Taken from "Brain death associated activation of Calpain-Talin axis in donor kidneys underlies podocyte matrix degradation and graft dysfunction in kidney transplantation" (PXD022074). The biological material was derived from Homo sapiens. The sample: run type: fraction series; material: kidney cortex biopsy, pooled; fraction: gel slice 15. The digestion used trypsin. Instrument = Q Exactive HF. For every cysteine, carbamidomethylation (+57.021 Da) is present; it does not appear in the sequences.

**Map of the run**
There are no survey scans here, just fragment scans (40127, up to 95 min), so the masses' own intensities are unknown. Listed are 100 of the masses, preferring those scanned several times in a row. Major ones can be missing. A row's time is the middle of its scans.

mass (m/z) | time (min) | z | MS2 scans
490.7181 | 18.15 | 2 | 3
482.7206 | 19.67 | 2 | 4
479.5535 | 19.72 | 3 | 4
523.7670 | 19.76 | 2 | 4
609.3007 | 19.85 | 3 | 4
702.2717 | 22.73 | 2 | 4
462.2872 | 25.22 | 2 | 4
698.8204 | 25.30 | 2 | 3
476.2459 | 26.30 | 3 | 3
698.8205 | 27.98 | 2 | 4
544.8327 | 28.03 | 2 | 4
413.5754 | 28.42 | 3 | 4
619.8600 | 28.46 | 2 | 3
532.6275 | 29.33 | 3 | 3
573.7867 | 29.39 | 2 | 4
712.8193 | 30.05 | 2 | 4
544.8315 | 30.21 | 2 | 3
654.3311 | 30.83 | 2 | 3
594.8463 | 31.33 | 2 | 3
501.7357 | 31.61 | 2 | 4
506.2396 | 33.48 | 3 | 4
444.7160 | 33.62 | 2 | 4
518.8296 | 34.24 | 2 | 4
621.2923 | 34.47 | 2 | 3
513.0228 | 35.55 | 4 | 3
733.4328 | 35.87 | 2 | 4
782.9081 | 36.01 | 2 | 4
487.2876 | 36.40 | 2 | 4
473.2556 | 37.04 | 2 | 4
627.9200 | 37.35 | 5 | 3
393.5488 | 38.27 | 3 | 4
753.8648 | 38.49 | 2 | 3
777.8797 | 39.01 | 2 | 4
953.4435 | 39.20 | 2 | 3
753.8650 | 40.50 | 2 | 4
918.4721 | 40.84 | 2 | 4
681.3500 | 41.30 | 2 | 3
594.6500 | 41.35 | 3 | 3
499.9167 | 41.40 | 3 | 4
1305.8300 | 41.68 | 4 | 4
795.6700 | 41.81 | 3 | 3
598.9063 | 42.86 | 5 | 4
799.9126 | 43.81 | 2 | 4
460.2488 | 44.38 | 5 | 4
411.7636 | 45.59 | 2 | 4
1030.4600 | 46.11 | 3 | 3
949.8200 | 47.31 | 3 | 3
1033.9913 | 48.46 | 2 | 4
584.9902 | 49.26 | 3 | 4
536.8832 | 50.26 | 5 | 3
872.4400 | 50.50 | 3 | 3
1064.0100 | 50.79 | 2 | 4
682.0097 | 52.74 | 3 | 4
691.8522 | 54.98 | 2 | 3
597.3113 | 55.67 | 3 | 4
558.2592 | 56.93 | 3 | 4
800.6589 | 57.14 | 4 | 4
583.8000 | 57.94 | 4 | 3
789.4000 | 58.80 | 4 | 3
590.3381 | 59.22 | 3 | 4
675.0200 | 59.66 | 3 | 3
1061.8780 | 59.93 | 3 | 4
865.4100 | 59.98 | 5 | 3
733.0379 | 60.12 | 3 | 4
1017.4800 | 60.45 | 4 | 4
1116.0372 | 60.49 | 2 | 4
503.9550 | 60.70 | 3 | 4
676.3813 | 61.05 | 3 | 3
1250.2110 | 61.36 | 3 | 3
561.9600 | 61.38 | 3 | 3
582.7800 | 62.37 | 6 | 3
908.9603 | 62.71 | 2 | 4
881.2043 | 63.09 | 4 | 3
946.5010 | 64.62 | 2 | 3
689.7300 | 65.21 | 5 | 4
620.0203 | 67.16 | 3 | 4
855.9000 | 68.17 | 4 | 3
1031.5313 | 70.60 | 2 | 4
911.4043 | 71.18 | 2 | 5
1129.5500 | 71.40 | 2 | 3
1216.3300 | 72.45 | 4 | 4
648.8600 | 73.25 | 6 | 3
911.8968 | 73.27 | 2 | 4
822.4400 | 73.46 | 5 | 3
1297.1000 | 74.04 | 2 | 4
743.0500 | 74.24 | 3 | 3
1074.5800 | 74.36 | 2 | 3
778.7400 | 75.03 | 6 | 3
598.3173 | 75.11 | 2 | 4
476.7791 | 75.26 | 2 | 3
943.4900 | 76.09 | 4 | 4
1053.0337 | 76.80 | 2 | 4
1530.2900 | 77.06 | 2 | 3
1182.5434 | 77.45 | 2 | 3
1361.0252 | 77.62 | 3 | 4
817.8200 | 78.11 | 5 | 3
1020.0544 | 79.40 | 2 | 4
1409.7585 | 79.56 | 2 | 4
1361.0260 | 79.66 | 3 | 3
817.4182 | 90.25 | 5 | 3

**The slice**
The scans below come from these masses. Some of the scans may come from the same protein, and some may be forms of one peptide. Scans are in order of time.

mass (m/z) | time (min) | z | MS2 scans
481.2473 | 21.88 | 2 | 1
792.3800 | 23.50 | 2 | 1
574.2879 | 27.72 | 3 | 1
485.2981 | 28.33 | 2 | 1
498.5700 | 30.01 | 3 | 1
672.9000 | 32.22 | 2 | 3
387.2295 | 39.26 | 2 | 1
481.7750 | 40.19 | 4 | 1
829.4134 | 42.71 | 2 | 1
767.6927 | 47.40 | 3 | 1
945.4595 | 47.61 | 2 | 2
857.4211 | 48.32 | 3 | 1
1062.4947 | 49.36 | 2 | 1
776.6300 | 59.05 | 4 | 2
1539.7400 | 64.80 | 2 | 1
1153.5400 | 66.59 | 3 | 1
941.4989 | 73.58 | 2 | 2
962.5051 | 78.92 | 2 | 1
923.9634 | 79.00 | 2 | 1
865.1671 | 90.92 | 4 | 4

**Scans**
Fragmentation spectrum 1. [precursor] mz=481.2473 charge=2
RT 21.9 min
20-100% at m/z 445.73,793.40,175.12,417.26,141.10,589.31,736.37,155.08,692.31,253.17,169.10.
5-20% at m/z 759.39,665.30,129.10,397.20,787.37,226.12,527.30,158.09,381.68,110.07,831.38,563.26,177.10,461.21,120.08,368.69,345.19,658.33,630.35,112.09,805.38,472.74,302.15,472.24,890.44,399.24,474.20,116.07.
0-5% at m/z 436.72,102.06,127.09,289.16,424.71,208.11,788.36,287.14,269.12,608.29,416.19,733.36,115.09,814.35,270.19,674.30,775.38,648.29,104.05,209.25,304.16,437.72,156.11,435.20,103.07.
Fragment annotation: imm E 102.06 | imm M 104.05 | imm R-NH3 112.09 | y1-NH3 158.09 | y1 175.12 | b2-NH3 253.17 | b2 270.19 | y2-NH3 287.14 | y2 304.16 | b3 399.24 | y6-NH3²⁺ 416.19 | y6²⁺ 424.71 | y3 435.20 | precursor-H2O²⁺ 472.24 | precursor-NH3²⁺ 472.74 | b4 527.30 | y4 563.26 | b5 658.33 | y5-H2O 674.30 | y5 692.31 | b6 787.37 | y6-NH3 831.38
Matches:
1. LREQMER	secure
From: Medium-chain acyl-CoA ligase ACSF2, mitochondrial (ACSF2, Q96CM8)

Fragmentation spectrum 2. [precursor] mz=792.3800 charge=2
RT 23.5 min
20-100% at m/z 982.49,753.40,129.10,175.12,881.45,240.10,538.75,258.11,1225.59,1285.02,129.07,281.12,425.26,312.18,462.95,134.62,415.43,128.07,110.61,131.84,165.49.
Fragment annotation: y1 175.12 | b2-H2O 240.10 | b2 258.11 | y2 312.18 | y3 425.26 | y6 753.40 | y7 881.45 | y8 982.49 | y10 1225.59
Matches:
1. EQTDQTQAQELHR	probable
From: 12S rRNA N(4)-cytidine methyltransferase METTL15 (METTL15, A6NJ78)

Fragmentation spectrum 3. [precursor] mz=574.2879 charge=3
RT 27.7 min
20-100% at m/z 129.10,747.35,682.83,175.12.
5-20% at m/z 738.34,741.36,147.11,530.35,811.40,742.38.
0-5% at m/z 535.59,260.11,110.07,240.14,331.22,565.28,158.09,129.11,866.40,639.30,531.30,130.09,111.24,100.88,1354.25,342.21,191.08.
Fragment annotation: imm R 129.11 | y1-NH3 158.09 | y1 175.12 | int(MQ) 260.11 | y2 331.22 | y4 531.30 | y9-NH3²⁺ 565.28 | y10²⁺ 639.30 | y11²⁺ 682.83 | y12-H2O²⁺ 738.34 | y6-NH3 742.38 | y12²⁺ 747.35 | y13²⁺ 811.40
Matches:
1. VKESMQMQVEAERR	secure
From: Stomatin-like protein 2, mitochondrial (STOML2, Q9UJZ1)

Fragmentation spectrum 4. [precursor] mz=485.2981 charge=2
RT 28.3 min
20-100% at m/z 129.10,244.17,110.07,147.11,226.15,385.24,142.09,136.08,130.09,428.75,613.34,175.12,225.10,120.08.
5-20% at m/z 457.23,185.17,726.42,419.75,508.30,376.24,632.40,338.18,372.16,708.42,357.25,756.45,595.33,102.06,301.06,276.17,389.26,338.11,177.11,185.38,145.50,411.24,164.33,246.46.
Fragment annotation: imm H 110.07 | imm F 120.08 | y1-H2O 129.10 | y1-NH3 130.09 | y1 147.11 | int(SH) 225.10 | y2-H2O 226.15 | y2 244.17 | int(FK) 276.17 | b3 338.18 | y3 357.25 | int(SHF) 372.16 | y6²⁺ 385.24 | int(FKI) 389.26 | y7-H2O²⁺ 419.75 | y7²⁺ 428.75 | b5-H2O 595.33 | b5 613.34 | b6-H2O 708.42 | b6 726.42
Matches:
1. ISHFKIPK	secure
From: Medium-chain acyl-CoA ligase ACSF2, mitochondrial (ACSF2, Q96CM8)

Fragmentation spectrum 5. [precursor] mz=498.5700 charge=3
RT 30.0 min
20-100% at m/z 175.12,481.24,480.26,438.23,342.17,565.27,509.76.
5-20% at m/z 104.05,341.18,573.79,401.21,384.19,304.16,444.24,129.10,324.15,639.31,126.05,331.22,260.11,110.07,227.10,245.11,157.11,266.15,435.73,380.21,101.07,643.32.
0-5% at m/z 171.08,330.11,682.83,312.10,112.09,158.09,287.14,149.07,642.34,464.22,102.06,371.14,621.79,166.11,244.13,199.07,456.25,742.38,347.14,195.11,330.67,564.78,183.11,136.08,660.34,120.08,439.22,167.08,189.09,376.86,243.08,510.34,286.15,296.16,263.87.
Compared with scan 3, the neutral mass is about 227.15 Da lighter. The peaks in common include scan 3's y1, y2, y10²⁺ and y11²⁺.
Fragment annotation: imm Q 101.07 | a1 102.06 | imm M 104.05 | imm R-NH3 112.09 | y1-H2O 157.11 | y1-NH3 158.09 | y2²⁺ 166.11 | y1 175.12 | a2 189.09 | b2-H2O 199.07 | int(MQ) 260.11 | y4²⁺ 266.15 | int(ER) 286.15 | b3-H2O 330.11 | y5²⁺ 330.67 | y2 331.22 | int(SMQ) 347.14 | y6²⁺ 380.21 | y7-NH3²⁺ 435.73 | y7²⁺ 444.24 | y8²⁺ 509.76 | y9-H2O²⁺ 564.78 | y9-NH3²⁺ 565.27 | y9²⁺ 573.79 | y10²⁺ 639.31 | y5-NH3 643.32 | y5 660.34 | y11²⁺ 682.83 | y6-NH3 742.38
Matches:
1. ESMQMQVEAERR	probable
From: Stomatin-like protein 2, mitochondrial (STOML2, Q9UJZ1)

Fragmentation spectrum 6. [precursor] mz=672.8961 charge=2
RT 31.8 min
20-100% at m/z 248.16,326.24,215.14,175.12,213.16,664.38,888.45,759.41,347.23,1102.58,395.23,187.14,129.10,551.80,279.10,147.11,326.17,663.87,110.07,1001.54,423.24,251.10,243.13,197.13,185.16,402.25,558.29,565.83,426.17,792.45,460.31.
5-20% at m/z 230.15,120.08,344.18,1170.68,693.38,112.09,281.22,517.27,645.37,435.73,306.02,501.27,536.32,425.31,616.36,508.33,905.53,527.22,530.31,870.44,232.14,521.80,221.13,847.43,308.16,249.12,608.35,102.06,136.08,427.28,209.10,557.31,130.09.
Fragment annotation: none made
Matches: not identified

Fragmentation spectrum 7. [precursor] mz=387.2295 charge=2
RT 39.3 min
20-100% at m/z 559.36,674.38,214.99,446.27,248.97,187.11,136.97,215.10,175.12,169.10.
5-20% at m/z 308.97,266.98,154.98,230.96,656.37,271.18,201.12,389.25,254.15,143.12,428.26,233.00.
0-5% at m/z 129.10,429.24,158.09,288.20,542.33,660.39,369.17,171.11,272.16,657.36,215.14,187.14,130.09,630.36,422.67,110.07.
Fragment annotation: int(LG-CO) 143.12 | y1-NH3 158.09 | int(LG) 171.11 | y1 175.12 | a2 187.11 | int(TL-CO) 187.14 | b2 215.10 | int(TL) 215.14 | int(LGT-H2O) 254.15 | y2-NH3 271.18 | int(LGT) 272.16 | y2 288.20 | y3 389.25 | y4-H2O 428.26 | y4-NH3 429.24 | y4 446.27 | y5-NH3 542.33 | y5 559.36 | y6-H2O 656.37 | y6 674.38
Matches:
1. VDLGTLR	secure
From: HLA class I histocompatibility antigen, A alpha chain (HLA-A, P04439)

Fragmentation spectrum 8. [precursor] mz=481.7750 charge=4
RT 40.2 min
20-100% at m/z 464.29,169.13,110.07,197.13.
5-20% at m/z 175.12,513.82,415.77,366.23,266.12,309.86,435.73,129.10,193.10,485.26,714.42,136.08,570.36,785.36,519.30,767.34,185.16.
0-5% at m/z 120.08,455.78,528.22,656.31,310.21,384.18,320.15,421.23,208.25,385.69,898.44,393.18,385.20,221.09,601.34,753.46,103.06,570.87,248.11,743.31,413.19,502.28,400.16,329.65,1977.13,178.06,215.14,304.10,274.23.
Fragment annotation: imm H 110.07 | imm F 120.08 | y1-H2O 129.10 | int(VP-CO) 169.13 | int(VP) 197.13 | b3-H2O 248.11 | b3 266.12 | y8³⁺ 309.86 | b6-NH3²⁺ 320.15 | y6²⁺ 366.23 | b7-H2O²⁺ 384.18 | a4 385.20 | b7²⁺ 393.18 | int(HFD) 400.16 | b4 413.19 | y7²⁺ 415.77 | y8-NH3²⁺ 455.78 | y8²⁺ 464.29 | y9²⁺ 513.82 | b5 528.22 | y10²⁺ 570.36 | y5-NH3 601.34 | b6 656.31 | y6-NH3 714.42 | b7-H2O 767.34 | b7 785.36 | b8 898.44
Matches:
1. AGHFDKEIVPVLVS(+27.99)TRK	favoured
2. AGHFDKEIVPVLVST(+27.99)RK	outside chance
The fragments leave the site open.
From: Acetyl-CoA acetyltransferase, cytosolic (ACAT2, Q9BWD1)

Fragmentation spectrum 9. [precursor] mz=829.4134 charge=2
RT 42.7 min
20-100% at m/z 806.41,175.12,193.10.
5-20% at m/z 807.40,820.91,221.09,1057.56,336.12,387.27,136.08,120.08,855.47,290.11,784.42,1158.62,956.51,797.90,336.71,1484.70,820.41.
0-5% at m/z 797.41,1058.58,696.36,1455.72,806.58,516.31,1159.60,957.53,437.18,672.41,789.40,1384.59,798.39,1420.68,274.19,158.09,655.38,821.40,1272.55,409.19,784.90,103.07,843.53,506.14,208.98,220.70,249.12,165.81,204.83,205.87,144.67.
Fragment annotation: imm F 120.08 | imm Y 136.08 | y1-NH3 158.09 | y1 175.12 | a2 193.10 | b2 221.09 | int(FT) 249.12 | y2 274.19 | b3 336.12 | y3 387.27 | y4 516.31 | y5-NH3 655.38 | y5 672.41 | y6-NH3 784.42 | precursor-H2O²⁺ 820.41 | precursor-NH3²⁺ 820.91 | y7-NH3 855.47 | y8-NH3 956.51 | y9-NH3 1057.56 | y10-NH3 1158.62 | y12-NH3 1420.68
Matches:
1. GYN(+0.98)FTTTAEREIVR	probable
From: Beta-actin-like protein 2 (ACTBL2, Q562R1)

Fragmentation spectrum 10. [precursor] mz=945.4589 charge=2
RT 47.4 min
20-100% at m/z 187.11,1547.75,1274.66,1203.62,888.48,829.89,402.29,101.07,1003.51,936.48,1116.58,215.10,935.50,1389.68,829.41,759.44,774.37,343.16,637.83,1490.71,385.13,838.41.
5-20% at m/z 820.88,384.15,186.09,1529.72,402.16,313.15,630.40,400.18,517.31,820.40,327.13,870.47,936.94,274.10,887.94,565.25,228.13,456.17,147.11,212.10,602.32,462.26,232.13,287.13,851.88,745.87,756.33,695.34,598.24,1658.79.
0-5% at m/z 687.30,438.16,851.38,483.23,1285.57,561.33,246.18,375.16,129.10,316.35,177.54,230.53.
Fragment annotation: imm Q 101.07 | y1-H2O 129.10 | y1 147.11 | int(QG) 186.09 | a2 187.11 | b2 215.10 | int(VQ) 228.13 | y2 246.18 | int(GTD) 274.10 | int(QGT) 287.13 | b3 343.16 | b4 400.18 | int(QGTD) 402.16 | y3 402.29 | b5-H2O 483.23 | y4 517.31 | b6-H2O 598.24 | y10²⁺ 602.32 | y5 630.40 | y11²⁺ 637.83 | b7 687.30 | y12²⁺ 695.34 | y13²⁺ 745.87 | y6 759.44 | y14²⁺ 774.37 | y15-H2O²⁺ 829.41 | y15-NH3²⁺ 829.89 | y15²⁺ 838.41 | y7-H2O 870.47 | y16²⁺ 887.94 | y7 888.48 | precursor-NH3²⁺ 936.94 | y8 1003.51 | y9 1116.58 | y10 1203.62 | y11 1274.66 | y12 1389.68 | y13 1490.71 | y14-H2O 1529.72 | y14 1547.75 | y15-NH3 1658.79
Matches:
1. DVQGTDASLDEELDRVK	secure
From: Stomatin-like protein 2, mitochondrial (STOML2, Q9UJZ1)

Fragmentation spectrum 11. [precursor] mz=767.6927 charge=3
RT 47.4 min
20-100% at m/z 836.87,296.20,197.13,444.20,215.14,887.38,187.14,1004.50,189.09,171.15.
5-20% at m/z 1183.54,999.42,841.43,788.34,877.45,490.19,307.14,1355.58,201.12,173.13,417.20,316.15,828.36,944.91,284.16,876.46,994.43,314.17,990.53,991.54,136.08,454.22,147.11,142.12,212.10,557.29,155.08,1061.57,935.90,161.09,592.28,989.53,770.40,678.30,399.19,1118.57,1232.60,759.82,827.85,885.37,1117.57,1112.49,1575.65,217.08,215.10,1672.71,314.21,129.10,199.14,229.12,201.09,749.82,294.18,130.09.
Fragment annotation: y1-H2O 129.10 | y1-NH3 130.09 | imm Y 136.08 | y1 147.11 | int(PG) 155.08 | int(VV-CO) 171.15 | int(TV-CO) 173.13 | a2 187.14 | int(DT-CO) 189.09 | b2-H2O 197.13 | int(VV) 199.14 | int(TV) 201.12 | int(VD) 215.10 | b2 215.14 | int(DT) 217.08 | y2 294.18 | b3-H2O 296.20 | int(VVD) 314.17 | b3 314.21 | int(VDT) 316.15 | y3 454.22 | int(PGYGD) 490.19 | y9²⁺ 592.28 | y11²⁺ 678.30 | y12²⁺ 759.82 | y13²⁺ 788.34 | y14-H2O²⁺ 827.85 | y14-NH3²⁺ 828.36 | y14²⁺ 836.87 | y6 885.37 | y15²⁺ 887.38 | y16-H2O²⁺ 935.90 | y16²⁺ 944.91 | y17²⁺ 994.43 | y7 999.42 | y8 1112.49 | y9 1183.54 | y11 1355.58 | y13 1575.65 | y14 1672.71
Matches:
1. LTVVDTPGYGDAINCRDCFK	secure
From: Septin-2 (SEPTIN2, Q15019)

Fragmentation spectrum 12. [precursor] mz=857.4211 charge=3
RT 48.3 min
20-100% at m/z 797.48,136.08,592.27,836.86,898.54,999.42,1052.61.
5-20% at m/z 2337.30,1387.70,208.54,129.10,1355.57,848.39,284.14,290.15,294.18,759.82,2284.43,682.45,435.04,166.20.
Compared with scan 11, this peptide measures about 269.19 Da heavier. The peaks in common include that scan's y2, y7, y9²⁺, y11, y12²⁺ and y14²⁺.
Fragment annotation: y1-H2O 129.10 | imm Y 136.08 | y2 294.18 | y9²⁺ 592.27 | b6 682.45 | y12²⁺ 759.82 | b7 797.48 | y14²⁺ 836.86 | b8 898.54 | y7 999.42 | b10 1052.61 | y11 1355.57 | b13 1387.70
Matches:
1. LRLTVVDTPGYGDAINCRDCFK	probable
From: Septin-2 (SEPTIN2, Q15019)

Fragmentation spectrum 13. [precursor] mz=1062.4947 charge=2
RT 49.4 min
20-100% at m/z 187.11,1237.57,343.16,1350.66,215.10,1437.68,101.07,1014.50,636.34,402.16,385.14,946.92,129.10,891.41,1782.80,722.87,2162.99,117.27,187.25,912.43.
Against scan 10, the neutral mass is about 234.07 Da heavier. The peaks in common include that scan's b2 and b3. Moved by the same mass, divided by the ion's charge: scan 10's y3 to 636.34 (y5 here), y8 to 1237.57 (y10 here), y9 to 1350.66 (y11 here), y10 to 1437.68 (y12 here), y14²⁺ to 891.41 (y16²⁺ here).
Fragment annotation: imm Q 101.07 | a2 187.11 | b2 215.10 | b3 343.16 | int(QGTD) 402.16 | y5 636.34 | y16²⁺ 891.41 | y17-NH3²⁺ 946.92 | y10 1237.57 | y11 1350.66 | y12 1437.68
Matches:
1. DVQGTDASLDEELDRVKM(+15.99)S	probable
From: Stomatin-like protein 2, mitochondrial (STOML2, Q9UJZ1)

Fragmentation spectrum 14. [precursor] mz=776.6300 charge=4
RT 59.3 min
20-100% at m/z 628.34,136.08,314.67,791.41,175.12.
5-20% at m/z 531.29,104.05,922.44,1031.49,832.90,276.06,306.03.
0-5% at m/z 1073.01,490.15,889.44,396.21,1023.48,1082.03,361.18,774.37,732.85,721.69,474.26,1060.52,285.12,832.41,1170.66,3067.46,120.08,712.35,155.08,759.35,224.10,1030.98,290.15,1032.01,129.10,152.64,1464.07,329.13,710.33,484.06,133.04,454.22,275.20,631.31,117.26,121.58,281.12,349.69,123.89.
Fragment annotation: imm M 104.05 | a1 133.04 | imm Y 136.08 | int(PG) 155.08 | y1 175.12 | b2 276.06 | y2 290.15 | y6²⁺ 314.67 | y3 361.18 | y7²⁺ 396.21 | y4 474.26 | b4 490.15 | y5 531.29 | y6 628.34 | b6 759.35 | y7-NH3 774.37 | y7 791.41 | b14²⁺ 832.41
Matches:
1. CDVDIRKDLYANTVLSGGSTM(+15.99)YPGIADR	probable
From: Beta-actin-like protein 2 (ACTBL2, Q562R1)

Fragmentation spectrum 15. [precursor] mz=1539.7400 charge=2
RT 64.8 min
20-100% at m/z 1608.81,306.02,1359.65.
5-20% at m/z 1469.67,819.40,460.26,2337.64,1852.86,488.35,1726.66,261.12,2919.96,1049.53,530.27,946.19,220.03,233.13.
Fragment annotation: int(PY-CO) 233.13 | int(PY) 261.12 | b7 819.40 | y9 1049.53 | y24²⁺ 1359.65 | b13 1469.67 | y14 1608.81 | y16 1852.86
Matches:
1. IMDPYKASYGVEDPEYAVTQLAQTTMR selected as M+1	uncertain
From: Stomatin-like protein 2, mitochondrial (STOML2, Q9UJZ1), if the peptide is right

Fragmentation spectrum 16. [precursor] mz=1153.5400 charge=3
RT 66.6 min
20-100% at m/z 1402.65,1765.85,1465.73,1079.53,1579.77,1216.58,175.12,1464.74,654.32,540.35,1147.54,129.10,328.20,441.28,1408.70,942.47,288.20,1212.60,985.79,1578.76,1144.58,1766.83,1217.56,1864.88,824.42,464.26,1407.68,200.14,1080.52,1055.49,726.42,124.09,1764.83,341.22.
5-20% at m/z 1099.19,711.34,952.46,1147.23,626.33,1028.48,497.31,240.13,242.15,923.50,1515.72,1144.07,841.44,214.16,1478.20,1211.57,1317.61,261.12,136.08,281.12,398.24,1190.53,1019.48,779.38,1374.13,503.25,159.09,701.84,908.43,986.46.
Fragment annotation: imm Y 136.08 | imm W 159.09 | y1 175.12 | b2 261.12 | y2 288.20 | b4 503.25 | y6 841.44 | y7 942.47 | y8 1079.53
Matches:
1. YPIEHGVVTNWDDMEKIWYHTFYNELR selected as M+3	uncertain
2. YPIEHGVVTN(+0.98)WDDMEKIWYHTFYNELR selected as M+2	outside chance
Either deamidation, or the instrument picked a heavier isotope.
From: Beta-actin-like protein 2 (ACTBL2, Q562R1), if the peptide is right

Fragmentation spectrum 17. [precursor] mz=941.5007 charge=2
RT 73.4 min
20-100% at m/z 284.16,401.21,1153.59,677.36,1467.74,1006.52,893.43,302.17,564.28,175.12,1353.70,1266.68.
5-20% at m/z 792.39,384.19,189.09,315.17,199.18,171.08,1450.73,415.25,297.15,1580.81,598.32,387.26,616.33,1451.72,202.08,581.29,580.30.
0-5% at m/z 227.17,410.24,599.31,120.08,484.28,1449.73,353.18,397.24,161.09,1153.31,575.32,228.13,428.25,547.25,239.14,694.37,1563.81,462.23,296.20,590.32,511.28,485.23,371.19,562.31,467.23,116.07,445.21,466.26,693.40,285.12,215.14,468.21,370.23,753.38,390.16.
Fragment annotation: imm F 120.08 | a2 161.09 | b2-H2O 171.08 | y1 175.12 | b2 189.09 | int(LI-CO) 199.18 | int(NS) 202.08 | int(TL) 215.14 | int(LI) 227.17 | int(IN) 228.13 | b3-H2O 284.16 | int(INS-H2O) 297.15 | b3 302.17 | int(INS) 315.17 | y3-NH3 384.19 | a4 387.26 | b4-H2O 397.24 | y3 401.21 | b4 415.25 | int(LINS) 428.25 | int(NSLF) 462.23 | b5-H2O 511.28 | y4-NH3 547.25 | y4 564.28 | b6-H2O 598.32 | b6-NH3 599.31 | b6 616.33 | y5 677.36 | y6 792.39 | y7 893.43 | y8 1006.52 | y9 1153.59 | y10 1266.68 | y11 1353.70 | y12-H2O 1449.73 | y12-NH3 1450.73 | y12 1467.74 | y13-NH3 1563.81
Matches:
1. STLINSLFLTDLYPER	secure
From: Septin-2 (SEPTIN2, Q15019)

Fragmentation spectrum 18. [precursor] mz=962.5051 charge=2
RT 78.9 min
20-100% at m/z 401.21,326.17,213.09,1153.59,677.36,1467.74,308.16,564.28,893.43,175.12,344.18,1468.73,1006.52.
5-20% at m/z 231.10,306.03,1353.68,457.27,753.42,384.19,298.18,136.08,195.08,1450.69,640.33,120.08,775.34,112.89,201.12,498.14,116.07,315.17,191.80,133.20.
Compared with scan 17, the neutral mass is about 42.01 Da heavier. Recurring here: scan 17's y1, y3, y4, y5, y7, y8, y9 and y12. Moved by the same mass: scan 17's b2 to 231.10, b3 to 344.18, b4 to 457.27.
Fragment annotation: imm F 120.08 | imm Y 136.08 | y1 175.12 | int(SL) 201.12 | b2-H2O 213.09 | b2 231.10 | int(INS) 315.17 | b3-H2O 326.17 | b3 344.18 | y3-NH3 384.19 | y3 401.21 | b4 457.27 | y4 564.28 | b6-H2O 640.33 | y5 677.36 | b7-H2O 753.42 | y7 893.43 | y8 1006.52 | y9 1153.59 | y12 1467.74
Matches:
1. (+42.01)-STLINSLFLTDLYPER	probable
From: Septin-2 (SEPTIN2, Q15019)

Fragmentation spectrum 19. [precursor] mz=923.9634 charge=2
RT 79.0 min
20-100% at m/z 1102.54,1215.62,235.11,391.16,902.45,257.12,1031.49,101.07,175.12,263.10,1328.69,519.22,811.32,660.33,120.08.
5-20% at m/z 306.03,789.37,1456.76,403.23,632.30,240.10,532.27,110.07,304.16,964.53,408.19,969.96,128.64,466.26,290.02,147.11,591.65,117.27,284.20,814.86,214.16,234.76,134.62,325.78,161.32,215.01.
Fragment annotation: imm Q 101.07 | imm F 120.08 | y1 175.12 | a2 235.11 | int(QQ) 257.12 | b2 263.10 | y2 304.16 | b3 391.16 | y3 403.23 | b4 519.22 | y4 532.27 | b5 632.30 | y5 660.33 | y6 789.37 | y7 902.45 | y8 1031.49 | y9 1102.54 | y10 1215.62 | y11 1328.69 | y12 1456.76
Matches:
1. DFQQLLAELEQEVER	secure
From: 2-oxoglutarate and iron-dependent oxygenase domain-containing protein 2 (OGFOD2, Q6N063)

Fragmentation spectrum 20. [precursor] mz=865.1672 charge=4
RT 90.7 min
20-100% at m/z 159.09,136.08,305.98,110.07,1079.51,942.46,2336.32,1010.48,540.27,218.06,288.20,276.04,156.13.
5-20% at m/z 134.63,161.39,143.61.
Fragment annotation: imm H 110.07 | imm Y 136.08 | imm W 159.09 | y2 288.20 | y8²⁺ 540.27 | y7 942.46 | y8 1079.51
Matches:
1. YPIEHGVVTNWDDMEKIWYHTFYNELR selected as M+2	uncertain
2. YPIEHGVVTN(+0.98)WDDMEKIWYHTFYNELR selected as M+1	outside chance
Either deamidation, or the instrument picked a heavier isotope.
From: Beta-actin-like protein 2 (ACTBL2, Q562R1), if the peptide is right

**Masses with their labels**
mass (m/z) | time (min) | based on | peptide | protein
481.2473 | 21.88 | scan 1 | LREQMER | ACSF2
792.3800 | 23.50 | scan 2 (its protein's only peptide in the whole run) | EQTDQTQAQELHR | METTL15 (rests on one peptide)
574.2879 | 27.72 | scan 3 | VKESMQMQVEAERR | STOML2
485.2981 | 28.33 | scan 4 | ISHFKIPK | ACSF2
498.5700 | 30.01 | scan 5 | ESMQMQVEAERR | STOML2
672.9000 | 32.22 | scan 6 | no label | -
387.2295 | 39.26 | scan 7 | VDLGTLR | HLA-A
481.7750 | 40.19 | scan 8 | AGHFDKEIVPVLVS(+27.99)TRK (site uncertain) | ACAT2
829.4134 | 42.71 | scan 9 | GYN(+0.98)FTTTAEREIVR | ACTBL2
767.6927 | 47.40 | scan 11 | LTVVDTPGYGDAINCRDCFK | SEPTIN2
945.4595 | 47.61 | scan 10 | DVQGTDASLDEELDRVK | STOML2
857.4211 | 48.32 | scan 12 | LRLTVVDTPGYGDAINCRDCFK | SEPTIN2
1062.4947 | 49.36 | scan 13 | DVQGTDASLDEELDRVKM(+15.99)S | STOML2
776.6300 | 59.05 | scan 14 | CDVDIRKDLYANTVLSGGSTM(+15.99)YPGIADR | ACTBL2
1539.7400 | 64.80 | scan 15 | IMDPYKASYGVEDPEYAVTQLAQTTMR selected as M+1 (uncertain) | STOML2, if the peptide is right
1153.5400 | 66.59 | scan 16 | YPIEHGVVTNWDDMEKIWYHTFYNELR selected as M+3 (uncertain) | ACTBL2, if the peptide is right
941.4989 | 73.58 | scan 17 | STLINSLFLTDLYPER | SEPTIN2
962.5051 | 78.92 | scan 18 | (+42.01)-STLINSLFLTDLYPER | SEPTIN2
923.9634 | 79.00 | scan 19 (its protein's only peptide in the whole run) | DFQQLLAELEQEVER | OGFOD2 (rests on one peptide)
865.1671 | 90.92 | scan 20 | YPIEHGVVTNWDDMEKIWYHTFYNELR selected as M+2 (uncertain) | ACTBL2, if the peptide is right

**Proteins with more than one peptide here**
- Scans 1 and 4: 2 peptides of Medium-chain acyl-CoA ligase ACSF2, mitochondrial (ACSF2, Q96CM8). These scans cover residues 577-584 and 605-611 of its 615 residues.
- Scans 3, 5, 10 and 13: 4 peptides of Stomatin-like protein 2, mitochondrial (STOML2, Q9UJZ1). These scans cover residues 186-199 and 338-356 of its 356 residues. Scan 15 may belong here too.
- Scans 9 and 14: 2 peptides of Beta-actin-like protein 2 (ACTBL2, Q562R1). These scans cover residues 198-211 and 286-313 of its 376 residues. Scans 16 and 20 may belong here too.
- Scans 11, 12, 17 and 18: 3 peptides of Septin-2 (SEPTIN2, Q15019). These scans cover residues 51-66 and 95-116 of its 361 residues.